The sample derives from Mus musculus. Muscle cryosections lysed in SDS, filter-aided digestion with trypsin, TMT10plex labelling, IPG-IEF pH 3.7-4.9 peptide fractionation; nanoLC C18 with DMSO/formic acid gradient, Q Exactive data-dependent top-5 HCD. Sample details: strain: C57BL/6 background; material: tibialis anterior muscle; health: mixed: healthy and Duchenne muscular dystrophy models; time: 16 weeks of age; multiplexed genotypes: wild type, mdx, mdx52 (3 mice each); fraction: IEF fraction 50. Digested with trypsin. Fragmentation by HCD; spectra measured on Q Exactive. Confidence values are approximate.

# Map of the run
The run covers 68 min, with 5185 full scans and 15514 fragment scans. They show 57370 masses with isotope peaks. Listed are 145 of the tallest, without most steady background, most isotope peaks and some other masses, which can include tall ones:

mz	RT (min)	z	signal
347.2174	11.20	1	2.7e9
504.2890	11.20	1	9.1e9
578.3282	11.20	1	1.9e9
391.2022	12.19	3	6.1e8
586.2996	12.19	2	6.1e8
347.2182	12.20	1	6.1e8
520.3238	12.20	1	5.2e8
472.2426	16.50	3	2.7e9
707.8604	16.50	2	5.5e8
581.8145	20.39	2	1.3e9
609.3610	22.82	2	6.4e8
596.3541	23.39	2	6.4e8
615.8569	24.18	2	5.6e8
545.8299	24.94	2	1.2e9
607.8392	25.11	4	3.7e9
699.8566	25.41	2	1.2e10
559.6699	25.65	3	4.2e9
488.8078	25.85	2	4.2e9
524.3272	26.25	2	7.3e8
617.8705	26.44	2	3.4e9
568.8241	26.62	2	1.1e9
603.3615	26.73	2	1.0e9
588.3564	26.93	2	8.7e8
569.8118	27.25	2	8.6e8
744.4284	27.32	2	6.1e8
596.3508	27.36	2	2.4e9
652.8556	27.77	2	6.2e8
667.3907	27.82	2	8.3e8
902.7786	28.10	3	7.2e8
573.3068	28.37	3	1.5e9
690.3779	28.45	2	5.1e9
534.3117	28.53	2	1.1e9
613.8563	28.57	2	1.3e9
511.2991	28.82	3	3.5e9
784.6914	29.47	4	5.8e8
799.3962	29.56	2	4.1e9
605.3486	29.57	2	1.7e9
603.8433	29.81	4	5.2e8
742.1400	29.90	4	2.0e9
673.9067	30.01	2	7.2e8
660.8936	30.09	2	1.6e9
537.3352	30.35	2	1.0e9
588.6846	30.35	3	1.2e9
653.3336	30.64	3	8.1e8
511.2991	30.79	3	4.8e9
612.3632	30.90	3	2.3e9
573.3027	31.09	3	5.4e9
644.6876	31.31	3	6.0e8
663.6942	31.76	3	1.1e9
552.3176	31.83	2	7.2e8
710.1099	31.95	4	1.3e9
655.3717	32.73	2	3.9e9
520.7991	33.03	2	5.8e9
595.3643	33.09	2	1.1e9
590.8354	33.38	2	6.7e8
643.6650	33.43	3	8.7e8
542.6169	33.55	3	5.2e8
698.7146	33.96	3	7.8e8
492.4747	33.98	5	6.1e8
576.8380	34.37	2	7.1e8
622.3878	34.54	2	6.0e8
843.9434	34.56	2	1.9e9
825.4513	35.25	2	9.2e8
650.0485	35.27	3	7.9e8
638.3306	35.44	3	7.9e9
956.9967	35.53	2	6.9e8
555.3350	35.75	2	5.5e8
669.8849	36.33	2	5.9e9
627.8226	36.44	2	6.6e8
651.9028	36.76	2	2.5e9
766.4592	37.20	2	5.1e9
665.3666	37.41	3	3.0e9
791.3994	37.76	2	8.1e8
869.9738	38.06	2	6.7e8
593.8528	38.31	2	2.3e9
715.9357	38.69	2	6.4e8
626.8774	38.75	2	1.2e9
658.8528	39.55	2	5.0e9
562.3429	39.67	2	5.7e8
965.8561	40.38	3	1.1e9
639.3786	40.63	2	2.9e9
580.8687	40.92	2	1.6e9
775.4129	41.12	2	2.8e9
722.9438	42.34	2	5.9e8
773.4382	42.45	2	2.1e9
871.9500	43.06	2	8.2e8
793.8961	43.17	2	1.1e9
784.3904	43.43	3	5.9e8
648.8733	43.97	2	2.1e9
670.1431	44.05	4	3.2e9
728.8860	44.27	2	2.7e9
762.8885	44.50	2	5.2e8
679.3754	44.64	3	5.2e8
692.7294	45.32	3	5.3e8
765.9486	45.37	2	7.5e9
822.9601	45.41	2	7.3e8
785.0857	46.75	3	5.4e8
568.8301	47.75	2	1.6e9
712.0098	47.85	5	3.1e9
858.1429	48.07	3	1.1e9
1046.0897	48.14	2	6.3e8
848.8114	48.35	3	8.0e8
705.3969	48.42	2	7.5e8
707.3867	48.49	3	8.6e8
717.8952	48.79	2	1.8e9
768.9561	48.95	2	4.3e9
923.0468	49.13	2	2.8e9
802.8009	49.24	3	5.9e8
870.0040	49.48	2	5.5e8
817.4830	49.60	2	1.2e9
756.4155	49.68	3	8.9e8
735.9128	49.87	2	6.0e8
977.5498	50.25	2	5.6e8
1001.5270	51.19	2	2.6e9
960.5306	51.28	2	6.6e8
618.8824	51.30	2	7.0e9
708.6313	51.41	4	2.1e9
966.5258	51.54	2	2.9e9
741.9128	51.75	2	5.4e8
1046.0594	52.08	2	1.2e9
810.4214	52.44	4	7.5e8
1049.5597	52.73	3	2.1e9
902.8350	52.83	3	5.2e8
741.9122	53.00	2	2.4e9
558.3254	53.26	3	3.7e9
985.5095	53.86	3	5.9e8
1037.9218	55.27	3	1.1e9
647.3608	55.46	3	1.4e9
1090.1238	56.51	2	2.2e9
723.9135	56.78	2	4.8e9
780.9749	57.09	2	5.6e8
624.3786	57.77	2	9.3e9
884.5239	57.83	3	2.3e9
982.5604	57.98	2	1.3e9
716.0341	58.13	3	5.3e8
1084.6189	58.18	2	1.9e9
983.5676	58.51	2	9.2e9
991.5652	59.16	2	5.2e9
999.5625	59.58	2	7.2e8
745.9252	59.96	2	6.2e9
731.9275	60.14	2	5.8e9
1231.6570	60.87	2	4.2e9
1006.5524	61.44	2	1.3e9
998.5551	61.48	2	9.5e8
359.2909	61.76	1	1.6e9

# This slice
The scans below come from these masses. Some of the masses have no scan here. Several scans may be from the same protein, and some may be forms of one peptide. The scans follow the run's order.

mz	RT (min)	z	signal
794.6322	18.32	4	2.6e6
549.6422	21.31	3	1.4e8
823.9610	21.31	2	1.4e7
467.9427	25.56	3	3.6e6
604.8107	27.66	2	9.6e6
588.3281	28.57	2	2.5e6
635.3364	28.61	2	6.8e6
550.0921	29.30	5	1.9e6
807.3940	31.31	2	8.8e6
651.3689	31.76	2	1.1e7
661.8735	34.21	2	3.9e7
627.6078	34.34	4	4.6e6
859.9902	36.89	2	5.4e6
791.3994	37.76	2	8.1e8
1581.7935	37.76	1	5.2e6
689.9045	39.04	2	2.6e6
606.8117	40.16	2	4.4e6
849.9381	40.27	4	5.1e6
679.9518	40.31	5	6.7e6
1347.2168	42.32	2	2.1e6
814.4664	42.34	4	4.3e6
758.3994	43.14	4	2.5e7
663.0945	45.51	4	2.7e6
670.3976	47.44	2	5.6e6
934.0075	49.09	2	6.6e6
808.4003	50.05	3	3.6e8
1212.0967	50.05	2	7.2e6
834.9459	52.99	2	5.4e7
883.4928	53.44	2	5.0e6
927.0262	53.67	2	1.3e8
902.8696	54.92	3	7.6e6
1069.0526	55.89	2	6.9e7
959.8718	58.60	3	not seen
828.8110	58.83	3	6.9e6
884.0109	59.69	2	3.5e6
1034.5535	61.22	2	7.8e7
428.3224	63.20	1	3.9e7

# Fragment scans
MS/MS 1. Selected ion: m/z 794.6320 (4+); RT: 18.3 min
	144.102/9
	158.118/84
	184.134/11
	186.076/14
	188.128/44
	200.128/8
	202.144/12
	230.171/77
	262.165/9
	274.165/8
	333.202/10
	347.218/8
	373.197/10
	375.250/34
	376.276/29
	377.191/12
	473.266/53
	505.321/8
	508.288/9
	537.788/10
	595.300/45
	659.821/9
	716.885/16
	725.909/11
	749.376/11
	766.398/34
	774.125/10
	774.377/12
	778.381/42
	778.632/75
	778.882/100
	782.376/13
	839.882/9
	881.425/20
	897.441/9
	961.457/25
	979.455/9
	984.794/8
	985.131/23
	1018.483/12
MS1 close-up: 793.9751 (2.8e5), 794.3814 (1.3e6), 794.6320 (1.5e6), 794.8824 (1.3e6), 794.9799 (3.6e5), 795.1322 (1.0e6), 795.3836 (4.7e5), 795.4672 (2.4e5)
Fragment ions:
376.28,y1 +K(+229.16)
505.32,y2 +E
766.40,y4 +C(+57.02)T
881.43,y5 +D
1018.48,y6 +H
716.89,y8^2 +GK(+229.16)
961.46,y12^2
749.38,y4-NH3
778.38,precursor-CH4SO^4
230.17,cleaved tag
778.63,precursor-CH4SO^4 isotope
778.88,precursor-CH4SO^4 2nd isotope
What it could be:
#1 (+229.16)-M(+15.99)C(+57.02)K(+229.16)DEDEC(+57.02)AEGK(+229.16)HDC(+57.02)TEK(+229.16) with an M+1 precursor, 90%
Source protein: Fibrillin-1 (Fbn1, Q61554)

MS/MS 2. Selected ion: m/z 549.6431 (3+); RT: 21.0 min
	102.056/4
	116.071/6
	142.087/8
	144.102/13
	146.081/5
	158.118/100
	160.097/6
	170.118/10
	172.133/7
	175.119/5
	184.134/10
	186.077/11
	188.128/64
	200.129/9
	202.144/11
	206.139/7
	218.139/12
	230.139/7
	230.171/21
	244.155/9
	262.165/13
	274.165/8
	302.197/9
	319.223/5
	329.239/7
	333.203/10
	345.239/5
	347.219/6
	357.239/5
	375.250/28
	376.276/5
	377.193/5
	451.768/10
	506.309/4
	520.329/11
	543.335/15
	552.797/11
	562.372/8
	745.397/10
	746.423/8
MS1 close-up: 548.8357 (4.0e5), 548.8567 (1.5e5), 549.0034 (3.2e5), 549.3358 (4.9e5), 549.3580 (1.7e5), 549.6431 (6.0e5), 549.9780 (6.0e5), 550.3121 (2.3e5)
Fragment ions:
376.28,y1 +K(+229.16)
520.33,y3 +GS
746.42,y5 +PE
451.77,y6^2 +R
552.80,y8^2 +SD
329.24,b1 +(+229.16)-V
543.34,b3 +VD
745.40,b5 +SD
102.06,immonium E
230.17,cleaved tag
What it could be:
#1 (+229.16)-VVDSDRPEGSK(+229.16), 99%
Source protein: Cadherin-13 (Cdh13, Q9WTR5)

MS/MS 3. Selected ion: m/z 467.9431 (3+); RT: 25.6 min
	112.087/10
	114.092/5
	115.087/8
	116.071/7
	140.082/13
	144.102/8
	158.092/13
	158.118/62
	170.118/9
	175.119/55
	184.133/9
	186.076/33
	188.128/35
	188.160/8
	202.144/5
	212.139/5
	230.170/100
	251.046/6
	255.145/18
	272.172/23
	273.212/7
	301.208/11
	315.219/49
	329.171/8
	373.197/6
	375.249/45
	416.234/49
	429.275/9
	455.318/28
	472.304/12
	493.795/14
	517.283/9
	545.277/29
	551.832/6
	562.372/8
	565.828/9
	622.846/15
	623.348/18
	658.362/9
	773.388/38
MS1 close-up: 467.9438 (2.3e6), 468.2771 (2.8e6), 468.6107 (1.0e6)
Fragment ions:
175.12,y1 +R
272.17,y2 +P
315.22,y3^2 +K(+229.16)
429.28,y5^2 +LD
493.80,y6^2 +E
301.21,b1 +(+229.16)-A
416.23,b2 +D
545.28,b3 +E
658.36,b4 +L
773.39,b5 +D
565.83,b6^2 +K(+229.16)
158.09,y1-NH3
255.15,y2-NH3
273.21,a1
517.28,a3
455.32,internal K(+229.16)P
112.09,immonium R-NH3
230.17,cleaved tag
What it could be:
#1 (+229.16)-ADELDK(+229.16)PR, 99%
Source protein: Craniofacial development protein 1 (Cfdp1, O88271)

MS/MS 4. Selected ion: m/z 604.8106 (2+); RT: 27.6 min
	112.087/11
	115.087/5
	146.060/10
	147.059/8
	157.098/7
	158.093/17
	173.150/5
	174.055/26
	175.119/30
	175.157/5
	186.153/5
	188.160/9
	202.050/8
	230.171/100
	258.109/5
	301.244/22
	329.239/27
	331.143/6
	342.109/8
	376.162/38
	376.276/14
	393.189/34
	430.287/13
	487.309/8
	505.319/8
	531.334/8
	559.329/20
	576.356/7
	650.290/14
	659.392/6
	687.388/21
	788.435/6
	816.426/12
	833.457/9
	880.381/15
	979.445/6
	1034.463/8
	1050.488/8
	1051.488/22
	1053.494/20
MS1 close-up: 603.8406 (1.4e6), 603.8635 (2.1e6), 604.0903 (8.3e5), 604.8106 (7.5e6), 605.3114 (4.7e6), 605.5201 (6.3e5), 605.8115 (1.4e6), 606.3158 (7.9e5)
Fragment ions:
175.12,y1 +R
393.19,y2 +W(+31.99)
650.29,y4 +QE
880.38,y6 +TE
329.24,b1 +(+229.16)-V
430.29,b2 +T
559.33,b3 +E
687.39,b4 +Q
816.43,b5 +E
158.09,y1-NH3
376.16,y2-NH3
301.24,a1
531.33,a3
659.39,a4
788.44,a5
258.11,internal EQ
112.09,immonium R-NH3
230.17,cleaved tag
What it could be:
#1 (+229.16)-VTEQEW(+31.99)R, 90%
Source protein: Clathrin light chain B (Cltb, Q6IRU5)

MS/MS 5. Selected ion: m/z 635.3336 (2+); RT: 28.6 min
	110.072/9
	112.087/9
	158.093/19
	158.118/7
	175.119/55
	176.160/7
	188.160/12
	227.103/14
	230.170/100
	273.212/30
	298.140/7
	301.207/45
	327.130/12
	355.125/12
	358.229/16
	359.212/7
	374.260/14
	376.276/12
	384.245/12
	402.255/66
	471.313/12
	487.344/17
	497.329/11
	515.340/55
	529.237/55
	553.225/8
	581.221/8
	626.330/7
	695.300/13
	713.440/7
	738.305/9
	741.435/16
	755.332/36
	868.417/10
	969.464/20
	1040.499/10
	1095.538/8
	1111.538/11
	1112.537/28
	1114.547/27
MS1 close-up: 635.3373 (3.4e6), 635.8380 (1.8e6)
Fragment ions:
175.12,y1 +R
529.24,y5
755.33,y7 +PE
868.42,y8 +L
969.46,y9 +T
301.21,b1 +(+229.16)-A
402.26,b2 +T
515.34,b3 +L
741.44,b5 +PE
158.09,y1-NH3
738.31,y7-NH3
384.25,b2-H2O
497.33,b3-H2O
273.21,a1
374.26,a2
487.34,a3
713.44,a5
626.33,precursor-H2O^2
227.10,internal PE
298.14,internal PEA
355.13,internal EAD(-18.01)G
581.22,internal PEAD(-18.01)GE
112.09,immonium R-NH3
230.17,cleaved tag
What it could be:
#1 (+229.16)-ATLPEAD(-18.01)GER, 75%
#2 (+229.16)-ATLPEADGE(-18.01)R, 10%
Same sequence; the site is what is uncertain.
Source protein: Alpha-actinin-2 (Actn2, Q9JI91)

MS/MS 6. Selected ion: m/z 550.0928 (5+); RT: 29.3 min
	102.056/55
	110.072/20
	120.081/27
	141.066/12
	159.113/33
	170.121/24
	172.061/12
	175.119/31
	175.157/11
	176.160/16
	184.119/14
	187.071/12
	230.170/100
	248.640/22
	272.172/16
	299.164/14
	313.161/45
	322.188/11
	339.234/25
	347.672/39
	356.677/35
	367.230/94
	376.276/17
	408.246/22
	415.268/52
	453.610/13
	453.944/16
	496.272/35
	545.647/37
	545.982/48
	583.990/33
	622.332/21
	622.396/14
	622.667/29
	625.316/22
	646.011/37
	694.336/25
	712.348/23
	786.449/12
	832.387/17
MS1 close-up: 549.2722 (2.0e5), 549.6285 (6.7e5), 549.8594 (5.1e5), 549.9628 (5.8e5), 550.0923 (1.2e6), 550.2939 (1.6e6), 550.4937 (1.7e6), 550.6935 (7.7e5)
Fragment ions:
175.12,y1 +R
272.17,y2 +P
622.40,y6^2
415.27,y6^3
453.61,y7^3 +D
545.65,y9^3 +FE
583.99,y10^3 +D
622.33,y11^3 +D
646.01,y12^3 +A
367.23,b1 +(+229.16)-H
184.12,b1^2
496.27,b2 +E
248.64,b2^2
625.32,b3 +E
313.16,b3^2
712.35,b4 +S
356.68,b4^2
694.34,b4-H2O
347.67,b4-H2O^2
339.23,a1
187.07,internal AD
102.06,immonium E
110.07,immonium H
120.08,immonium F
230.17,cleaved tag
453.94,y7^3 isotope
545.98,y9^3 isotope
622.67,y11^3 isotope
What it could be:
#1 (+229.16)-HEESVADDFEDEK(+229.16)QK(+229.16)PR, 99%
Source protein: DNA repair protein complementing XP-C cells homolog (Xpc, P51612)

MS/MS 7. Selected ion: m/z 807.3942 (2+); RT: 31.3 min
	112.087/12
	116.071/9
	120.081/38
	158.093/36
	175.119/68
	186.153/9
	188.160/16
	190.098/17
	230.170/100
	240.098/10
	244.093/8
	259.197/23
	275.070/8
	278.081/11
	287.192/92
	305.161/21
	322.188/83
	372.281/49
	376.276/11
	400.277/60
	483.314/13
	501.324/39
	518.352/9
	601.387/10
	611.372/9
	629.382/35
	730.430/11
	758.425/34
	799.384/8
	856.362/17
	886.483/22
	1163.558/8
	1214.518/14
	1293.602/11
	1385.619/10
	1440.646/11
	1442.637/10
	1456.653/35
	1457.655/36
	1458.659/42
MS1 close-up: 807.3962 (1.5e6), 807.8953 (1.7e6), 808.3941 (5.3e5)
Fragment ions:
175.12,y1 +R
322.19,y2 +F
856.36,y6
1214.52,y9 +TQE
287.19,b1 +(+229.16)-G
400.28,b2 +I
501.32,b3 +T
629.38,b4 +Q
758.43,b5 +E
886.48,b6 +Q
1163.56,b8 +M(+31.99)N
158.09,y1-NH3
305.16,y2-NH3
483.31,b3-H2O
611.37,b4-H2O
259.20,a1
372.28,a2
601.39,a4
730.43,a5
244.09,internal NE
278.08,internal M(+31.99)N
112.09,immonium R-NH3
120.08,immonium F
230.17,cleaved tag
What it could be:
#1 (+229.16)-GITQEQM(+31.99)NEFR, 85%
Source protein: Alpha-actinin-2 (Actn2, Q9JI91)

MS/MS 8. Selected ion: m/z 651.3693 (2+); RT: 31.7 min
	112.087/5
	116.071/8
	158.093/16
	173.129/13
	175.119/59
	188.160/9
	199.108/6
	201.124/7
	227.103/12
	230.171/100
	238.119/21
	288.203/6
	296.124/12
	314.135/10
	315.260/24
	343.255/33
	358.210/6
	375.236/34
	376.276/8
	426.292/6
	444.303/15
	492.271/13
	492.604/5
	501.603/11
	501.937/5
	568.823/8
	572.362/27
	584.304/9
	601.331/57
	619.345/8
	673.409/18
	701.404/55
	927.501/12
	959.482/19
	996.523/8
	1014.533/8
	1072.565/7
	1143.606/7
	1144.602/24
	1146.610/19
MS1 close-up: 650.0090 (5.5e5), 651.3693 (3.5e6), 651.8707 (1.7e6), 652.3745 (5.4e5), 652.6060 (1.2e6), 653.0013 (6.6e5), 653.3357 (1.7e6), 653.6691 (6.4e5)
Fragment ions:
175.12,y1 +R
288.20,y2 +I
375.24,y3 +S
601.33,y5 +PE
959.48,y8 +TQE
343.26,b1 +(+229.16)-L
444.30,b2 +T
572.36,b3 +Q
701.40,b4 +E
927.50,b6 +PE
1014.53,b7 +S
158.09,y1-NH3
358.21,y3-NH3
584.30,y5-NH3
426.29,b2-H2O
996.52,b7-H2O
315.26,a1
673.41,a4
173.13,internal SI-CO
199.11,internal EP-CO
201.12,internal SI
227.10,internal EP
296.12,internal PES-H2O
314.14,internal PES
112.09,immonium R-NH3
230.17,cleaved tag
What it could be:
#1 (+229.16)-LTQEPESIR, 99%
Source protein: Clathrin light chain B (Cltb, Q6IRU5)

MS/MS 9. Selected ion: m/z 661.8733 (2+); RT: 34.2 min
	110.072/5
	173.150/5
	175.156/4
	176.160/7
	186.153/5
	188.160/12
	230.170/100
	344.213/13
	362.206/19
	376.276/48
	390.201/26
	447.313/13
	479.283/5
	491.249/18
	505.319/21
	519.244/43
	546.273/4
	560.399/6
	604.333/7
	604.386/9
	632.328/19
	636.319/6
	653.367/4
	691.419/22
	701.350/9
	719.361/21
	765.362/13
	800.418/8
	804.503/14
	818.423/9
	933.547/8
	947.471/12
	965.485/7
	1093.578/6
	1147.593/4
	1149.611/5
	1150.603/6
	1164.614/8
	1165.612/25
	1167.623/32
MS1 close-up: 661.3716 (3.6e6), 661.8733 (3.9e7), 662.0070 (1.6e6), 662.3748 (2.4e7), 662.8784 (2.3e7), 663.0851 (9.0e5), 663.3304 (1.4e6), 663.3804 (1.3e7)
Fragment ions:
376.28,y1 +K(+229.16)
505.32,y2 +E
604.39,y3 +V
691.42,y4 +S
804.50,y5 +L
933.55,y6 +E
390.20,b1 +(+229.16)-C(+57.02)
519.24,b2 +E
632.33,b3 +L
719.36,b4 +S
818.42,b5 +V
947.47,b6 +E
701.35,b4-H2O
800.42,b5-H2O
362.21,a1
491.25,a2
604.33,a3
230.17,cleaved tag
What it could be:
#1 (+229.16)-C(+57.02)ELSVEK(+229.16), 99%
Source protein: Geranylgeranyl transferase type-2 subunit alpha (Rabggta, Q9JHK4)

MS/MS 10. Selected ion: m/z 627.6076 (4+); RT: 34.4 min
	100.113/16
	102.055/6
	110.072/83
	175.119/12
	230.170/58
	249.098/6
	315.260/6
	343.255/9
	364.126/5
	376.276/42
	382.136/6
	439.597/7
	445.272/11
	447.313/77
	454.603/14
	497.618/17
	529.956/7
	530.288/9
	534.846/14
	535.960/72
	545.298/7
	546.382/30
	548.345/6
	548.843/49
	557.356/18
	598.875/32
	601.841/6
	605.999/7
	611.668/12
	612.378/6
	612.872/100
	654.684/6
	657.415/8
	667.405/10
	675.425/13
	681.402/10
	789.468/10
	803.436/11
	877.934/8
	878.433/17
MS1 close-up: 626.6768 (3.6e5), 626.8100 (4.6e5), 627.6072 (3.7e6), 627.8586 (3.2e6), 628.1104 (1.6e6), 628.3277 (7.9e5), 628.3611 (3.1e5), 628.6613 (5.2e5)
Fragment ions:
376.28,y1 +K(+229.16)
447.31,y2 +A
546.38,y3 +V
675.43,y4 +E
789.47,y5 +N
343.26,b1 +(+229.16)-I
548.84,b6^2
612.87,b7^2 +Q
681.40,b8^2 +H
454.60,b8^3
497.62,b9^3 +E
803.44,b10^2 +D
535.96,b10^3
611.67,b12^3 +LN
654.68,b13^3 +E
657.42,y4-H2O
315.26,a1
364.13,internal HED-H2O
382.14,internal HED
102.06,immonium E
110.07,immonium H
230.17,cleaved tag
What it could be:
#1 (+229.16)-IIK(+229.16)D(-18.01)GEQHEDLNEVAK(+229.16), 75%
#2 (+229.16)-IIK(+229.16)DGE(-18.01)QHEDLNEVAK(+229.16), 10%
Same sequence; the site is what is uncertain.
Source protein: Apoptosis-inducing factor 1, mitochondrial (Aifm1, Q9Z0X1)

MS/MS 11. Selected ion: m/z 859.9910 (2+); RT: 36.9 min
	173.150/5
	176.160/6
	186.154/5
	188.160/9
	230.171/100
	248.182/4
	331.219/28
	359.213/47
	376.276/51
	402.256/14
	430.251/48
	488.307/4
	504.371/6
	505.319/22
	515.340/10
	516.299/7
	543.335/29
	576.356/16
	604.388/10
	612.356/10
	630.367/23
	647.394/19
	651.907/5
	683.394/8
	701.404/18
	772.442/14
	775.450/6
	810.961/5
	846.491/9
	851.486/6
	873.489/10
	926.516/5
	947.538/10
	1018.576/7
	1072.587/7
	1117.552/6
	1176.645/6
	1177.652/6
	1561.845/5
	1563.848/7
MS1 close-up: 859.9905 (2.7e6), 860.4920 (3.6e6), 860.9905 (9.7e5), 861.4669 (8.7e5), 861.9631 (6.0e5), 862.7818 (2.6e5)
Fragment ions:
376.28,y1 +K(+229.16)
505.32,y2 +E
576.36,y3 +A
647.39,y4 +A
775.45,y5 +Q
846.49,y6 +A
947.54,y7 +T
1018.58,y8 +A
1176.65,y10 +SA
359.21,b1 +(+229.16)-E
430.25,b2 +A
543.34,b3 +L
630.37,b4 +S
701.40,b5 +A
772.44,b6 +A
873.49,b7 +T
1072.59,b9 +AQ
612.36,b4-H2O
683.39,b5-H2O
926.52,b8-H2O
331.22,a1
402.26,a2
515.34,a3
230.17,cleaved tag
1177.65,y10 isotope
What it could be:
#1 (+229.16)-EALSAATAQAAEK(+229.16), 99%
Source protein: Intermembrane lipid transfer protein VPS13C (Vps13c, Q8BX70)

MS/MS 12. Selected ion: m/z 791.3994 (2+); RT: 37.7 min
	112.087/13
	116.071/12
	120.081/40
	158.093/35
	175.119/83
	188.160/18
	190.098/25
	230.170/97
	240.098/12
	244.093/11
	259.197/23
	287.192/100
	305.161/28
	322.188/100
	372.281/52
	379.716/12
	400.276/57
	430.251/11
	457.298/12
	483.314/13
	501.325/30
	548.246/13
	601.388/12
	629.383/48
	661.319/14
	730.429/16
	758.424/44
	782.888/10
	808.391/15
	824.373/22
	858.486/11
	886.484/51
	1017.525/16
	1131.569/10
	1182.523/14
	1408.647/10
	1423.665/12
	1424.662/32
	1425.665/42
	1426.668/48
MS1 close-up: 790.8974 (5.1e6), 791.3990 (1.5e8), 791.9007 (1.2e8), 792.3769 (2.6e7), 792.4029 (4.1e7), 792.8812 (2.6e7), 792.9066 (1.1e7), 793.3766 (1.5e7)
Relative to scan 7, this peptide measures about 31.99 Da lighter. The peaks in common include that scan's b1, b2, b3, b4, b5, b6, y1 and y2. Shifted by that mass: scan 7's b8 to 1131.57, y6 to 824.37, y9 to 1182.52.
Fragment ions:
175.12,y1 +R
322.19,y2 +F
824.37,y6
1182.52,y9 +TQE
287.19,b1 +(+229.16)-G
400.28,b2 +I
501.33,b3 +T
629.38,b4 +Q
758.42,b5 +E
886.48,b6 +Q
1017.53,b7 +M
1131.57,b8 +N
158.09,y1-NH3
305.16,y2-NH3
548.25,y4-NH3
483.31,b3-H2O
259.20,a1
372.28,a2
601.39,a4
730.43,a5
858.49,a6
782.89,precursor-NH3^2
244.09,internal NE
112.09,immonium R-NH3
120.08,immonium F
230.17,cleaved tag
What it could be:
#1 (+229.16)-GITQEQMNEFR, 99%
Source protein: Alpha-actinin-2 (Actn2, Q9JI91)

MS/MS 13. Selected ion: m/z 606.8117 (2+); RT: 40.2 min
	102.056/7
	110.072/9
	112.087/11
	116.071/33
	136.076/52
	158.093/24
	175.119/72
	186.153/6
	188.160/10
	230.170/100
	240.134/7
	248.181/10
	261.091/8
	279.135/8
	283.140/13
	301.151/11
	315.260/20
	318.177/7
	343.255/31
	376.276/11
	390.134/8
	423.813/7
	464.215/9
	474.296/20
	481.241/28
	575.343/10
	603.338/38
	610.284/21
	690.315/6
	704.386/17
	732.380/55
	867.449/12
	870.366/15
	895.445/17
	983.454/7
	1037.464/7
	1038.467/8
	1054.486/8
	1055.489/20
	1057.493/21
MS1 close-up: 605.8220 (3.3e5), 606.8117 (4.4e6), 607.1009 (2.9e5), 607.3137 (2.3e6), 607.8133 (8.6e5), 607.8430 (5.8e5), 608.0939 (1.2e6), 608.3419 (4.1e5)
Fragment ions:
175.12,y1 +R
318.18,y2 +E(+14.02)
481.24,y3 +Y
610.28,y4 +E
870.37,y6 +ME
343.26,b1 +(+229.16)-L
474.30,b2 +M
603.34,b3 +E
732.38,b4 +E
895.45,b5 +Y
158.09,y1-NH3
301.15,y2-NH3
464.22,y3-NH3
315.26,a1
575.34,a3
704.39,a4
867.45,a5
261.09,internal ME
390.13,internal MEE
102.06,immonium E
112.09,immonium R-NH3
136.08,immonium Y
230.17,cleaved tag
What it could be:
#1 (+229.16)-LMEEYE(+14.02)R, 90%
Source protein: Alpha-actinin-2 (Actn2, Q9JI91)

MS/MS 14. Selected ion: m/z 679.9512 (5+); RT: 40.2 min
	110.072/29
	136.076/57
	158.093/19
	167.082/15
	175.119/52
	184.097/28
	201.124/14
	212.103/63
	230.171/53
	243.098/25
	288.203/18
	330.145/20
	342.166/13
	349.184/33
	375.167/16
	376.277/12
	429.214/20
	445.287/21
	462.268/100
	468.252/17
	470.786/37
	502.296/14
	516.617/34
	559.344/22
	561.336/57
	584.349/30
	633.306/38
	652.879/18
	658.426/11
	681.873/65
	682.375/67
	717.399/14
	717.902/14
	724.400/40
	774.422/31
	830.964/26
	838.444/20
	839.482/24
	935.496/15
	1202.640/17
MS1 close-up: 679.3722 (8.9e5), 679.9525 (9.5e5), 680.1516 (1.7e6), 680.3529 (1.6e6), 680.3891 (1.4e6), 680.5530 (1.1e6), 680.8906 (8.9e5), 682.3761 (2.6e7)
Fragment ions:
175.12,y1 +R
349.18,y3 +SS
462.27,y4 +L
561.34,y5 +V
724.40,y6 +Y
838.44,y7 +N
935.50,y8 +P
468.25,y8^2
470.79,b4^2
584.35,b6^2 +LN
652.88,b7^2 +H
717.40,b8^2 +E
774.42,b9^2 +N
516.62,b9^3
830.96,b10^2 +L
158.09,y1-NH3
201.12,internal LS
212.10,internal PN
375.17,internal PNY
110.07,immonium H
136.08,immonium Y
230.17,cleaved tag
717.90,b8^2 isotope
What it could be:
#1 (+229.16)-HK(+229.16)TDLNHENLK(+100.02)GGDDLDPNYVLSSR, 80%
Source protein: Creatine kinase M-type (Ckm, P07310), if the peptide is right

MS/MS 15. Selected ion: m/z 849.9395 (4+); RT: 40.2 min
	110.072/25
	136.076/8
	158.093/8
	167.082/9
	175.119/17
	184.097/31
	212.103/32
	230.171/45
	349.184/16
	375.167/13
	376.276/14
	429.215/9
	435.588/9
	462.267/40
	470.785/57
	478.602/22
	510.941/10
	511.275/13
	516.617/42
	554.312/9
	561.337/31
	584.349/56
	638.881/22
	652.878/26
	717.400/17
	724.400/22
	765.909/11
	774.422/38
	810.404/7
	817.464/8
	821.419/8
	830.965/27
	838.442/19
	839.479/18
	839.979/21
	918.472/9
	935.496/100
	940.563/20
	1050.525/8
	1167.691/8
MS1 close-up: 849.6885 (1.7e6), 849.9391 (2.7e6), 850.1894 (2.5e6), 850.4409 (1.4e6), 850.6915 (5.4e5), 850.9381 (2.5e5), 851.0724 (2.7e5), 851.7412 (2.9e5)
Fragment ions:
175.12,y1 +R
349.18,y3 +SS
462.27,y4 +L
561.34,y5 +V
724.40,y6 +Y
838.44,y7 +N
935.50,y8 +P
1050.53,y9 +D
940.56,b4
470.79,b4^2
1167.69,b6 +LN
584.35,b6^2
652.88,b7^2 +H
435.59,b7^3
717.40,b8^2 +E
478.60,b8^3
774.42,b9^2 +N
516.62,b9^3
830.97,b10^2 +L
554.31,b10^3
158.09,y1-NH3
821.42,y7-NH3
918.47,y8-NH3
765.91,b9-NH3^2
212.10,internal PN
375.17,internal PNY
110.07,immonium H
136.08,immonium Y
230.17,cleaved tag
What it could be:
#1 (+229.16)-HK(+229.16)TDLNHENLK(+100.02)GGDDLDPNYVLSSR with an M+1 precursor, 90%
Source protein: Creatine kinase M-type (Ckm, P07310)

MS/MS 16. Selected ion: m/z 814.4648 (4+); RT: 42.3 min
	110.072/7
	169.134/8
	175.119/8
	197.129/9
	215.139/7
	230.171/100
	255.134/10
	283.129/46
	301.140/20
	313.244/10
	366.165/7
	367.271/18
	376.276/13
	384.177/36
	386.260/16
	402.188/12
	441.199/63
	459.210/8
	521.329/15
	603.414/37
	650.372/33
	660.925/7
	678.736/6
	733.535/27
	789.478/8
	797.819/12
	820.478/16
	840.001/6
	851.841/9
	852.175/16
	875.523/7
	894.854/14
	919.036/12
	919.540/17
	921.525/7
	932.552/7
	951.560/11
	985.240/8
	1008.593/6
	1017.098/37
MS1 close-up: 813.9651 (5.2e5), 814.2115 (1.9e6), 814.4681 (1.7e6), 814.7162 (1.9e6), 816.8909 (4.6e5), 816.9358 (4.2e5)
Fragment ions:
376.28,y1 +K(+229.16)
733.54,y2 +K(+229.16)
367.27,y2^2
603.41,y4^2 +K(+229.16)D
660.93,y5^2 +D
789.48,y8^2 +GAE
840.00,y9^2 +T
875.52,y10^2 +A
919.04,y11^2 +S
1017.10,y13^2 +PV
1008.59,y13-NH3^2
230.17,cleaved tag
919.54,y11^2 isotope
What it could be:
#1 (+229.16)-SLTGIEYK(+100.02)PVSATGAEDK(+229.16)DK(+229.16)K(+229.16) with an M+1 precursor, 40%
Source protein: Bifunctional glutamate/proline--tRNA ligase (Eprs1, Q8CGC7), if the peptide is right

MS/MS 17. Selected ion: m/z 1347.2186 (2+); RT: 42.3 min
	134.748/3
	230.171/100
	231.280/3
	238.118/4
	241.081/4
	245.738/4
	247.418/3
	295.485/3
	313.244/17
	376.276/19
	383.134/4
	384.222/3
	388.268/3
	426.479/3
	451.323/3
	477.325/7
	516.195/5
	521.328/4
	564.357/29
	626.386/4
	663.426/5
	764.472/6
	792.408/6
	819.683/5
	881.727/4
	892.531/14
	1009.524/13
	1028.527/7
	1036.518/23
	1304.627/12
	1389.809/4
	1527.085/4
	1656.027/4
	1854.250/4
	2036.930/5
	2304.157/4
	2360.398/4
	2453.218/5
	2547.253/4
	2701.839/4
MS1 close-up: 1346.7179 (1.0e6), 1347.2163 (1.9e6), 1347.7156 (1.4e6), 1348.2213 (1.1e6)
Fragment ions:
376.28,y1 +K(+229.16)
477.33,y2 +T
564.36,y3 +S
663.43,y4 +V
764.47,y5 +T
892.53,y6 +Q
1036.52,b6
1304.63,b9 +PGN
230.17,cleaved tag
What it could be:
#1 (+229.16)-TGQEYK(+100.02)PGNPSAAAVQTVSTK(+229.16) with an M+1 precursor, 40%
Source protein: Bifunctional glutamate/proline--tRNA ligase (Eprs1, Q8CGC7), if the peptide is right

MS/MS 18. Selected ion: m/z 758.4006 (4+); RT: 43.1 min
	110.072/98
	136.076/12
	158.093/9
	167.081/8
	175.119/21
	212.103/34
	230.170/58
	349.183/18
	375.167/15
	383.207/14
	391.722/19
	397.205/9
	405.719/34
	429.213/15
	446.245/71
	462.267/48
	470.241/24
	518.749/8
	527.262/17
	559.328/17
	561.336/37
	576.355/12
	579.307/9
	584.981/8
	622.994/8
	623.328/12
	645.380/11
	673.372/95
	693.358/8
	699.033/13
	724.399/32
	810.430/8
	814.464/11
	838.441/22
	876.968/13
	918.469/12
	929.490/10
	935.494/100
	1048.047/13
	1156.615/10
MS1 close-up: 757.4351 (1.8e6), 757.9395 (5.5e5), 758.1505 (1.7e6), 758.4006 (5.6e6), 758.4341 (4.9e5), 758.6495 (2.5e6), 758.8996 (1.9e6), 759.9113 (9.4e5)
Fragment ions:
175.12,y1 +R
349.18,y3 +SS
462.27,y4 +L
561.34,y5 +V
724.40,y6 +Y
838.44,y7 +N
935.49,y8 +P
446.25,b2 +(+229.16)-TD
559.33,b3 +L
673.37,b4 +N
810.43,b5 +H
405.72,b5^2
470.24,b6^2 +E
527.26,b7^2 +N
876.97,b12^2
584.98,b12^3
623.33,b13^3 +D
158.09,y1-NH3
918.47,y8-NH3
397.21,b5-NH3^2
518.75,b7-NH3^2
645.38,a4
212.10,internal PN
375.17,internal PNY
110.07,immonium H
136.08,immonium Y
230.17,cleaved tag
What it could be:
#1 (+229.16)-TDLNHENLK(+229.16)GGDDLDPNYVLSSR, 90%
Source protein: Creatine kinase M-type (Ckm, P07310)

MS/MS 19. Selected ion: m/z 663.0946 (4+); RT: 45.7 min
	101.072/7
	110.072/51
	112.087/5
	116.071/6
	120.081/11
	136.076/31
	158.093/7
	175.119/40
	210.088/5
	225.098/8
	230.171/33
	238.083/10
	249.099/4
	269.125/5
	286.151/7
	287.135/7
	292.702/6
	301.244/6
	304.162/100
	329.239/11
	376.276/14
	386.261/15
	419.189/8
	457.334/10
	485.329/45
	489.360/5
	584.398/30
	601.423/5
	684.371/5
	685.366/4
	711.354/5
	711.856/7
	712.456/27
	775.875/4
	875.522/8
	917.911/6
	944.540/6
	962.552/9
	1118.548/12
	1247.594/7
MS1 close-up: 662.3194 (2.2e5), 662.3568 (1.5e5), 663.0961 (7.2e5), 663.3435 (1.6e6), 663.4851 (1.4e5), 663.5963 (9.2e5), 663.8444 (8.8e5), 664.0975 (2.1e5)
Fragment ions:
175.12,y1 +R
304.16,y2 +E
419.19,y3 +D
711.35,y12^2
775.88,y13^2 +E
329.24,b1 +(+229.16)-V
386.26,b2 +G
485.33,b3 +V
584.40,b4 +V
712.46,b5 +Q
875.52,b6 +Y
962.55,b7 +S
158.09,y1-NH3
286.15,y2-H2O
287.14,y2-NH3
944.54,b7-H2O
301.24,a1
457.33,a3
225.10,internal SH
101.07,immonium Q
110.07,immonium H
112.09,immonium R-NH3
120.08,immonium F
136.08,immonium Y
230.17,cleaved tag
711.86,y12^2 isotope
What it could be:
#1 (+229.16)-VGVVQYSHEGTFEAIRLDDER, 99%
Source protein: Collagen alpha-2(VI) chain (Col6a2, Q02788)

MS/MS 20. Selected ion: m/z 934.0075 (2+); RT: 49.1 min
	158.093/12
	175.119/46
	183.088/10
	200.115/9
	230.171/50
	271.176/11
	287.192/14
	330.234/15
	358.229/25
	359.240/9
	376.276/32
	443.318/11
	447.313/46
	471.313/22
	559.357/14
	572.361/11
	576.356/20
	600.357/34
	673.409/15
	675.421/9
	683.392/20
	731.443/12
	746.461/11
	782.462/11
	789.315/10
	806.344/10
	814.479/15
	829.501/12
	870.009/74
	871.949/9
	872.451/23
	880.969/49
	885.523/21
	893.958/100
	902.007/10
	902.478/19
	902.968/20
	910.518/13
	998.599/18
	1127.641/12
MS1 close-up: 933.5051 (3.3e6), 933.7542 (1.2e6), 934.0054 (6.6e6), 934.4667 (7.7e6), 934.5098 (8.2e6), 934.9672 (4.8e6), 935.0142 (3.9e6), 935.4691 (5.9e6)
Fragment ions:
376.28,y1 +K(+229.16)
447.31,y2 +A
576.36,y3 +E
675.42,y4 +V
746.46,y5 +A
287.19,b1 +(+229.16)-G
358.23,b2 +A
471.31,b3 +L
600.36,b4 +E
829.50,y6-CH4SO
683.39,b5-CH4SO
782.46,b6-CH4SO
910.52,b7-CH4SO
330.23,a2
443.32,a3
572.36,a4
902.01,precursor-CH4SO^2
230.17,cleaved tag
What it could be:
#1 (+229.16)-GALEM(+15.99)VQM(+15.99)AVEAK(+229.16), 99%
Source protein: Trafficking protein particle complex subunit 3 (Trappc3, O55013)

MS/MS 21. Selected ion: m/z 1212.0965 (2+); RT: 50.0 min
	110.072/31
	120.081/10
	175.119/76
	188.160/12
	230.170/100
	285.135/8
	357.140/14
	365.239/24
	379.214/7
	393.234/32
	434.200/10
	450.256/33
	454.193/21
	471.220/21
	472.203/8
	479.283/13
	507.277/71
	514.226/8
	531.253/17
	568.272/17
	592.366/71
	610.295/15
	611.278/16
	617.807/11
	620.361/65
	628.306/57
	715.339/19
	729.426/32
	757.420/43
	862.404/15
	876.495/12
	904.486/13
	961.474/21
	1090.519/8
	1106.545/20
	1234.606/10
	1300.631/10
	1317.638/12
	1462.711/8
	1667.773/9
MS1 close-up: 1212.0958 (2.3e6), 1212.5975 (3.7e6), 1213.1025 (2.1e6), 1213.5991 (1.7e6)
Fragment ions:
175.12,y1 +R
434.20,y4 +GSD
531.25,y5 +P
628.31,y6 +P
715.34,y7 +S
862.40,y8 +F
961.47,y9 +V
1090.52,y10 +E
1317.64,y12 +QV
393.23,b1 +(+229.16)-Y
450.26,b2 +G
507.28,b3 +G
620.36,b4 +L
757.42,b5 +H
904.49,b6 +F
1106.55,b8 +SD
1234.61,b9 +Q
1462.71,b11 +VE
514.23,y5-NH3
610.30,y6-H2O
611.28,y6-NH3
365.24,a1
479.28,a3
592.37,a4
729.43,a5
876.50,a6
285.14,internal HF
357.14,internal PGSD
454.19,internal PPGSD
472.20,internal DQVE
110.07,immonium H
120.08,immonium F
230.17,cleaved tag
What it could be:
#1 (+229.16)-YGGLHFSDQVEVFSPPGSDR, 99%
Source protein: Collagen alpha-2(VI) chain (Col6a2, Q02788)

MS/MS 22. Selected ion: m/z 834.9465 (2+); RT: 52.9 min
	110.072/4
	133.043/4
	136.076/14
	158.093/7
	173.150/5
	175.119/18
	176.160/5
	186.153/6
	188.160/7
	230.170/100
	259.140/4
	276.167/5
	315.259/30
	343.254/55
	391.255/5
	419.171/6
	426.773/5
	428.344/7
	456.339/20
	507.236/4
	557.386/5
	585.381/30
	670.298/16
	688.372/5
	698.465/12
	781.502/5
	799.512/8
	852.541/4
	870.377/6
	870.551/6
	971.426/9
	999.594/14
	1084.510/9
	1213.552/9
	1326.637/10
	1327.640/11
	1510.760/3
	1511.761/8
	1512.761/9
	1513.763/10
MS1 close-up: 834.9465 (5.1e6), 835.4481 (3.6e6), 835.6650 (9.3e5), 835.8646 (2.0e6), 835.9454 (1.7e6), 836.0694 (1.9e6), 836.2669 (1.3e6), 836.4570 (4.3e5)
Fragment ions:
175.12,y1 +R
276.17,y2 +T
507.24,y4 +AC(+57.02)
670.30,y5 +Y
870.38,y7 +AE
971.43,y8 +T
1084.51,y9 +L
1213.55,y10 +E
1326.64,y11 +I
343.25,b1 +(+229.16)-L
456.34,b2 +I
585.38,b3 +E
698.47,b4 +L
799.51,b5 +T
870.55,b6 +A
999.59,b7 +E
158.09,y1-NH3
259.14,y2-NH3
419.17,y3-NH3
781.50,b5-H2O
852.54,b6-H2O
315.26,a1
428.34,a2
557.39,a3
133.04,immonium C(cam)
136.08,immonium Y
230.17,cleaved tag
1327.64,y11 isotope
What it could be:
#1 (+229.16)-LIELTAEYAC(+57.02)TR, 99%
Source protein: Complex I assembly factor ACAD9, mitochondrial (Acad9, Q8JZN5)

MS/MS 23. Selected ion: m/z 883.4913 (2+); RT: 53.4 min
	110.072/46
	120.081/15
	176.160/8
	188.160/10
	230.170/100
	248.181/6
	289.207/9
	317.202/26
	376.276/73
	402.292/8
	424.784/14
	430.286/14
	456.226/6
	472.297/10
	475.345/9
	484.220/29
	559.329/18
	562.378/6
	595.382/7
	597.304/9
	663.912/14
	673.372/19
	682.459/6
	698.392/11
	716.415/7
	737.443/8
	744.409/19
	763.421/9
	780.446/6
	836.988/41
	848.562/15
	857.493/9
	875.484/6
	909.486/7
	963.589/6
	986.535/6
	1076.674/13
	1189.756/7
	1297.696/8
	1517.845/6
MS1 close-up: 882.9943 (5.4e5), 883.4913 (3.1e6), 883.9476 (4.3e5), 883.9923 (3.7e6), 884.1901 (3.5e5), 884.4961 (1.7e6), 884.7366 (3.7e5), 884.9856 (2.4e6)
Fragment ions:
376.28,y1 +K(+229.16)
475.35,y2 +V
562.38,y3 +S
780.45,y4 +W(+31.99)
909.49,y5 +E
317.20,b1 +(+229.16)-S
430.29,b2 +L
559.33,b3 +E
673.37,b4 +N
744.41,b5 +A
857.49,b6 +I
986.54,b7 +E
763.42,y4-NH3
289.21,a1
402.29,a2
716.42,a5
230.17,cleaved tag
What it could be:
#1 (+229.16)-SLENAIEW(+31.99)SVK(+229.16), 90%
Source protein: Protein phosphatase methylesterase 1 (Ppme1, Q8BVQ5)

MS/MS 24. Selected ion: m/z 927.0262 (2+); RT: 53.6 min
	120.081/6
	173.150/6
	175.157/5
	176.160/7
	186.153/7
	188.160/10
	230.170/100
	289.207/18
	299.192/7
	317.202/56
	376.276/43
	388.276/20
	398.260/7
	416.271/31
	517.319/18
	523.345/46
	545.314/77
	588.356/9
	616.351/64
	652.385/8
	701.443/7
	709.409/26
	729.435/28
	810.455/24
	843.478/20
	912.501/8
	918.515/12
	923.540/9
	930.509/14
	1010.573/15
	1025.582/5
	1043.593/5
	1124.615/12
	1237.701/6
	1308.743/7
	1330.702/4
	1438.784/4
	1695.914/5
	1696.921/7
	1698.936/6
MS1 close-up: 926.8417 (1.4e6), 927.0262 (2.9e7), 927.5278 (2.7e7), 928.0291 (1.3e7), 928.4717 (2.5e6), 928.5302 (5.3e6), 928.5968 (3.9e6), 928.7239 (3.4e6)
Fragment ions:
376.28,y1 +K(+229.16)
523.35,y2 +F
652.39,y3 +E
709.41,y4 +G
810.46,y5 +T
923.54,y6 +L
1010.57,y7 +S
1124.62,y8 +N
1237.70,y9 +L
1308.74,y10 +A
317.20,b1 +(+229.16)-S
416.27,b2 +V
545.31,b3 +E
616.35,b4 +A
729.44,b5 +L
843.48,b6 +N
930.51,b7 +S
1043.59,b8 +L
1330.70,b11 +TGE
398.26,b2-H2O
912.50,b7-H2O
1025.58,b8-H2O
289.21,a1
388.28,a2
517.32,a3
588.36,a4
701.44,a5
918.52,precursor-NH3^2
120.08,immonium F
230.17,cleaved tag
What it could be:
#1 (+229.16)-SVEALNSLTGEFK(+229.16), 99%
Source protein: Creatine kinase M-type (Ckm, P07310)

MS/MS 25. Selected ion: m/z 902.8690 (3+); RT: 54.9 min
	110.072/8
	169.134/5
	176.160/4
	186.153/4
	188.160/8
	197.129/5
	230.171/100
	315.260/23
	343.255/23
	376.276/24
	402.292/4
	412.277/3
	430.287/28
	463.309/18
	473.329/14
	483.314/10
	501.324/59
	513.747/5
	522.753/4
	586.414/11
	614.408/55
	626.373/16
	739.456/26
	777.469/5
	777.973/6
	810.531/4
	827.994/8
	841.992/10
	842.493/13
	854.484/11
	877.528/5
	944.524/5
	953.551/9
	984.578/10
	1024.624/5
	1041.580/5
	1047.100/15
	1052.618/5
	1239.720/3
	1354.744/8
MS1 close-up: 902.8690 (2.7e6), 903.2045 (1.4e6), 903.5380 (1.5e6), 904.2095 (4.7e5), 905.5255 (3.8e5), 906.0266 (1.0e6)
Fragment ions:
376.28,y1 +K(+229.16)
463.31,y2 +S
626.37,y3 +Y
739.46,y4 +I
854.48,y5 +D
953.55,y6 +V
1052.62,y7 +V
777.47,y10^2 +SGK(+229.16)
841.99,y11^2 +E
1047.10,y15^2
343.26,b1 +(+229.16)-I
430.29,b2 +S
501.32,b3 +A
614.41,b4 +L
810.53,b6 +PV
1024.62,b8 +VD
827.99,b12^2
877.53,b13^2 +V
984.58,b15^2 +VD
412.28,b2-H2O
483.31,b3-H2O
315.26,a1
402.29,a2
473.33,a3
586.41,a4
169.13,internal PV-CO
197.13,internal PV
230.17,cleaved tag
777.97,y10^2 isotope
842.49,y11^2 isotope
What it could be:
#1 (+229.16)-ISALPVVDESGK(+229.16)VVDIYSK(+229.16), 99%
Source protein: 5'-AMP-activated protein kinase subunit gamma-2 (Prkag2, Q91WG5)

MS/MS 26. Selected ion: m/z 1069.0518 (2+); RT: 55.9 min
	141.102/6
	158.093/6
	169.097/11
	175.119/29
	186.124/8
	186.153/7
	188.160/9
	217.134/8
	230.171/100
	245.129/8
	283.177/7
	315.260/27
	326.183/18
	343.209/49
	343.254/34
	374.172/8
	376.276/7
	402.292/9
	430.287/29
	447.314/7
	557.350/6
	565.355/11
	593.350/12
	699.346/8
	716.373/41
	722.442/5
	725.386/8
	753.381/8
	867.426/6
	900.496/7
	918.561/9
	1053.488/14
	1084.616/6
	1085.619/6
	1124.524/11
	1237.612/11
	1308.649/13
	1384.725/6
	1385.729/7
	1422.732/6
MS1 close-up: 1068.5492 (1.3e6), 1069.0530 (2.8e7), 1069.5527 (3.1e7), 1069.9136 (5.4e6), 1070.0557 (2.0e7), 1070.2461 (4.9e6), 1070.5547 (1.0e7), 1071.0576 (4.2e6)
Fragment ions:
175.12,y1 +R
343.21,y3 +PA
716.37,y6 +PFE
900.50,y8 +AI
1084.62,y10 +AL
1384.73,y14
343.25,b1 +(+229.16)-L
430.29,b2 +S
593.35,b3 +Y
753.38,b4 +C(+57.02)
867.43,b6 +GG
1053.49,b8 +GE
1124.52,b9 +A
1237.61,b10 +L
1308.65,b11 +A
158.09,y1-NH3
326.18,y3-NH3
699.35,y6-NH3
315.26,a1
402.29,a2
565.36,a3
725.39,a4
141.10,internal PA-CO
169.10,internal PA
217.13,internal PF-CO
245.13,internal PF
374.17,internal PFE
230.17,cleaved tag
1085.62,y10 isotope
1385.73,y14 isotope
What it could be:
#1 (+229.16)-LSYC(+57.02)GGGEALAIPFEPAR, 99%
Source protein: UPF0598 protein C8orf82 homolog (Q8VE95)

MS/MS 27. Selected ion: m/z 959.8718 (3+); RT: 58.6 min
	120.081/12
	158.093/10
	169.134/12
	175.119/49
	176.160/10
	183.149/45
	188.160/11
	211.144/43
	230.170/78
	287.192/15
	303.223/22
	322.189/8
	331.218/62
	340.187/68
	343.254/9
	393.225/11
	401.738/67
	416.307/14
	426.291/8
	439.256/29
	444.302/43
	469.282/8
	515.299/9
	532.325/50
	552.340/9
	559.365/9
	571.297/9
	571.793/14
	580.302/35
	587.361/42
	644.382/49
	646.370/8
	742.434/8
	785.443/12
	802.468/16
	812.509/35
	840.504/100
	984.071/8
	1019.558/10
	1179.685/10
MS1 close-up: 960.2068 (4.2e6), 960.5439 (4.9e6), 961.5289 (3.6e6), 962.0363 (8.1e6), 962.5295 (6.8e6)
Fragment ions:
175.12,y1 +R
322.19,y2 +F
532.33,y4 +PI
802.47,y6 +NR
401.74,y6^2
580.30,y9^2 +QND
1019.56,y17^2
331.22,b1 +(+229.16)-T
444.30,b2 +L
587.36,b3 +E(+14.02)
644.38,b4 +G
840.50,b6 +PV
1179.69,b9 +PLE
158.09,y1-NH3
515.30,y4-NH3
785.44,y6-NH3
393.23,y6-NH3^2
571.30,y9-H2O^2
571.79,y9-NH3^2
426.29,b2-H2O
303.22,a1
416.31,a2
559.37,a3
812.51,a6
183.15,internal PL-CO
211.14,internal PL
340.19,internal PLE
439.26,internal VPLE
552.34,internal PLEVI
120.08,immonium F
230.17,cleaved tag
What it could be:
#1 (+229.16)-TLE(+14.02)GPVPLEVIVIDQNDNRPIFR, 90%
Source protein: Cadherin-13 (Cdh13, Q9WTR5)

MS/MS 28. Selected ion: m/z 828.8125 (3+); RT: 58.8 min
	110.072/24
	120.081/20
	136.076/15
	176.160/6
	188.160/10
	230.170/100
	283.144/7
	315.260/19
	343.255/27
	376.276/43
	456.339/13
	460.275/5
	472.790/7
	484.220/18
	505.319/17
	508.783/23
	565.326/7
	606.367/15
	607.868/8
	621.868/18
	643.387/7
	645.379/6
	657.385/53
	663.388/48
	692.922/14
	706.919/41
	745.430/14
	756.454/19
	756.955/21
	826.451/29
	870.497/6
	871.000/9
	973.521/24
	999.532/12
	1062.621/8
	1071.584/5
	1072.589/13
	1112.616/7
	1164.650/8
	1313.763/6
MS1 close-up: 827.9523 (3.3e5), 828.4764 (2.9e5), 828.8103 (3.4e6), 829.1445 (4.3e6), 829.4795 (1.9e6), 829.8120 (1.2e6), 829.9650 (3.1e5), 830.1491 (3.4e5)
Fragment ions:
376.28,y1 +K(+229.16)
505.32,y2 +E
606.37,y3 +T
663.39,y4 +G
826.45,y5 +Y
973.52,y6 +F
1072.59,y7 +V
870.50,y13^2
1071.58,y17^2
343.26,b1 +(+229.16)-I
456.34,b2 +I
745.43,b5 +SSD
508.78,b7^2 +RD
565.33,b8^2 +L
621.87,b9^2 +L
1313.76,b10 +A
657.39,b10^2
706.92,b11^2 +V
756.45,b12^2 +V
645.38,y4-H2O
999.53,b7-NH3
1112.62,b8-NH3
315.26,a1
120.08,immonium F
136.08,immonium Y
230.17,cleaved tag
756.96,b12^2 isotope
871.00,y13^2 isotope
What it could be:
#1 (+229.16)-IISSDRDLLAVVFYGTEK(+229.16), 99%
Source protein: X-ray repair cross-complementing protein 6 (Xrcc6, P23475)

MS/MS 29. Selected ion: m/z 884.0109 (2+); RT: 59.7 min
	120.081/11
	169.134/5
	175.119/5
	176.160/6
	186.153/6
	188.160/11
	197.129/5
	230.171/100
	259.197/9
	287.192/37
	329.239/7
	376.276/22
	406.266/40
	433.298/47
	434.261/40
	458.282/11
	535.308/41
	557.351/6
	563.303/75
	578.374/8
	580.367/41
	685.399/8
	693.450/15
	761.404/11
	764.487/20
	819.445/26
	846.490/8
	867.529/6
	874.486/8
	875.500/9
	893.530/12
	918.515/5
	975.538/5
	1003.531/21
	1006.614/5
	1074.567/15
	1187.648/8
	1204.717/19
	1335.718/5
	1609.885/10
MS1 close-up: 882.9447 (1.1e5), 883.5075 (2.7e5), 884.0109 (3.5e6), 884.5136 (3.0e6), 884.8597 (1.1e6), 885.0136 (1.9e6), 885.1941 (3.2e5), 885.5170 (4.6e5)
Fragment ions:
376.28,y1 +K(+229.16)
433.30,y2 +G
580.37,y3 +F
693.45,y4 +L
764.49,y5 +A
893.53,y6 +E
1006.61,y7 +L
1204.72,y9 +PT
287.19,b1 +(+229.16)-G
434.26,b2 +F
563.30,b3 +E
761.40,b5 +PT
874.49,b6 +L
1003.53,b7 +E
1074.57,b8 +A
1187.65,b9 +L
259.20,a1
406.27,a2
535.31,a3
846.49,a6
975.54,a7
875.50,precursor-NH3^2
120.08,immonium F
230.17,cleaved tag
What it could be:
#1 (+229.16)-GFEPTLEALFGK(+229.16), 99%
Source protein: Apolipoprotein B-100 (Apob, E9Q414)
Likely also present: (+229.16)-VEVFDVPGPVLDLK(+229.16)PVVTNR, 3+, precursor 884.52. Ions: y1 175.12, b2 458.28, b3 557.35, y6 685.40, b5 819.45, b6 918.52

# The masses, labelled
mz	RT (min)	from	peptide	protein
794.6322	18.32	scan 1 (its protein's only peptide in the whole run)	(+229.16)-M(+15.99)C(+57.02)K(+229.16)DEDEC(+57.02)AEGK(+229.16)HDC(+57.02)TEK(+229.16) with an M+1 precursor	Fbn1 (rests on one peptide)
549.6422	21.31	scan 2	(+229.16)-VVDSDRPEGSK(+229.16)	Cdh13
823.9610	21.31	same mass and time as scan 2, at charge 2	(+229.16)-VVDSDRPEGSK(+229.16)	Cdh13
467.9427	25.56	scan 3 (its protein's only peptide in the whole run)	(+229.16)-ADELDK(+229.16)PR	Cfdp1 (rests on one peptide)
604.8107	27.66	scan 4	(+229.16)-VTEQEW(+31.99)R	Cltb
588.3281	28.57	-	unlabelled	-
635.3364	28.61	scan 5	(+229.16)-ATLPEAD(-18.01)GER (site uncertain)	Actn2
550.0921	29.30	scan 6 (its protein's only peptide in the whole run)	(+229.16)-HEESVADDFEDEK(+229.16)QK(+229.16)PR	Xpc (rests on one peptide)
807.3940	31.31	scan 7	(+229.16)-GITQEQM(+31.99)NEFR	Actn2
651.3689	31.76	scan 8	(+229.16)-LTQEPESIR	Cltb
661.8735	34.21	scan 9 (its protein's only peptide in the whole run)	(+229.16)-C(+57.02)ELSVEK(+229.16)	Rabggta (rests on one peptide)
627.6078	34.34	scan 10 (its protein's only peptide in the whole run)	(+229.16)-IIK(+229.16)D(-18.01)GEQHEDLNEVAK(+229.16) (site uncertain)	Aifm1 (rests on one peptide)
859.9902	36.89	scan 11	(+229.16)-EALSAATAQAAEK(+229.16)	Vps13c
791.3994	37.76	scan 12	(+229.16)-GITQEQMNEFR	Actn2
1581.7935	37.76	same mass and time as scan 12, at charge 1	(+229.16)-GITQEQMNEFR	Actn2
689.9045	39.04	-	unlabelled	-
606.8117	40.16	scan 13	(+229.16)-LMEEYE(+14.02)R	Actn2
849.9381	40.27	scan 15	(+229.16)-HK(+229.16)TDLNHENLK(+100.02)GGDDLDPNYVLSSR with an M+1 precursor	Ckm
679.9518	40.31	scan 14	(+229.16)-HK(+229.16)TDLNHENLK(+100.02)GGDDLDPNYVLSSR (uncertain)	Ckm, if the peptide is right
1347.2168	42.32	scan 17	(+229.16)-TGQEYK(+100.02)PGNPSAAAVQTVSTK(+229.16) with an M+1 precursor (only a guess)	Eprs1, if the peptide is right
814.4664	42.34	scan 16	(+229.16)-SLTGIEYK(+100.02)PVSATGAEDK(+229.16)DK(+229.16)K(+229.16) with an M+1 precursor (only a guess)	Eprs1, if the peptide is right
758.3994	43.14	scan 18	(+229.16)-TDLNHENLK(+229.16)GGDDLDPNYVLSSR	Ckm
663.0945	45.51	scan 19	(+229.16)-VGVVQYSHEGTFEAIRLDDER	Col6a2
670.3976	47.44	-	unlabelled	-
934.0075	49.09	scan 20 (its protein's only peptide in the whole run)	(+229.16)-GALEM(+15.99)VQM(+15.99)AVEAK(+229.16)	Trappc3 (rests on one peptide)
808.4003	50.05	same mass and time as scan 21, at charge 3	(+229.16)-YGGLHFSDQVEVFSPPGSDR	Col6a2
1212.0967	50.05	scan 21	(+229.16)-YGGLHFSDQVEVFSPPGSDR	Col6a2
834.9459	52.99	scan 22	(+229.16)-LIELTAEYAC(+57.02)TR	Acad9
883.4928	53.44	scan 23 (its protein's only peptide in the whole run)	(+229.16)-SLENAIEW(+31.99)SVK(+229.16)	Ppme1 (rests on one peptide)
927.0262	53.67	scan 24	(+229.16)-SVEALNSLTGEFK(+229.16)	Ckm
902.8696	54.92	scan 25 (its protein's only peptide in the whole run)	(+229.16)-ISALPVVDESGK(+229.16)VVDIYSK(+229.16)	Prkag2 (rests on one peptide)
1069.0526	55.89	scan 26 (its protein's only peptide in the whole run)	(+229.16)-LSYC(+57.02)GGGEALAIPFEPAR	UPF0598 protein C8orf82 homolog (Q8VE95) (rests on one peptide)
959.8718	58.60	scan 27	(+229.16)-TLE(+14.02)GPVPLEVIVIDQNDNRPIFR	Cdh13
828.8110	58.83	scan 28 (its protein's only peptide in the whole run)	(+229.16)-IISSDRDLLAVVFYGTEK(+229.16)	Xrcc6 (rests on one peptide)
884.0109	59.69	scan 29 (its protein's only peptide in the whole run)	(+229.16)-GFEPTLEALFGK(+229.16)	Apob (rests on one peptide)
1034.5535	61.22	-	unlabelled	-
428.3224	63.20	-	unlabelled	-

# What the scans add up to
- Scans 2 and 27: 2 peptides of Cadherin-13 (Cdh13, Q9WTR5). These scans cover residues 162-172 and 224-246 of its 714 residues.
- Scans 4 and 8: 2 peptides of Clathrin light chain B (Cltb, Q6IRU5). These scans cover residues 96-104 and 123-129 of its 229 residues.
- Scans 5, 7, 12 and 13: 3 peptides of Alpha-actinin-2 (Actn2, Q9JI91). These scans cover residues 282-288, 563-572 and 749-759 of its 894 residues.
- Scans 15, 18 and 24: 3 peptides of Creatine kinase M-type (Ckm, P07310). These scans cover residues 106-130 and 158-170 of its 381 residues. Scan 14 may belong here too.
- Scans 19 and 21: 2 peptides of Collagen alpha-2(VI) chain (Col6a2, Q02788). These scans cover residues 111-130 and 675-695 of its 1034 residues.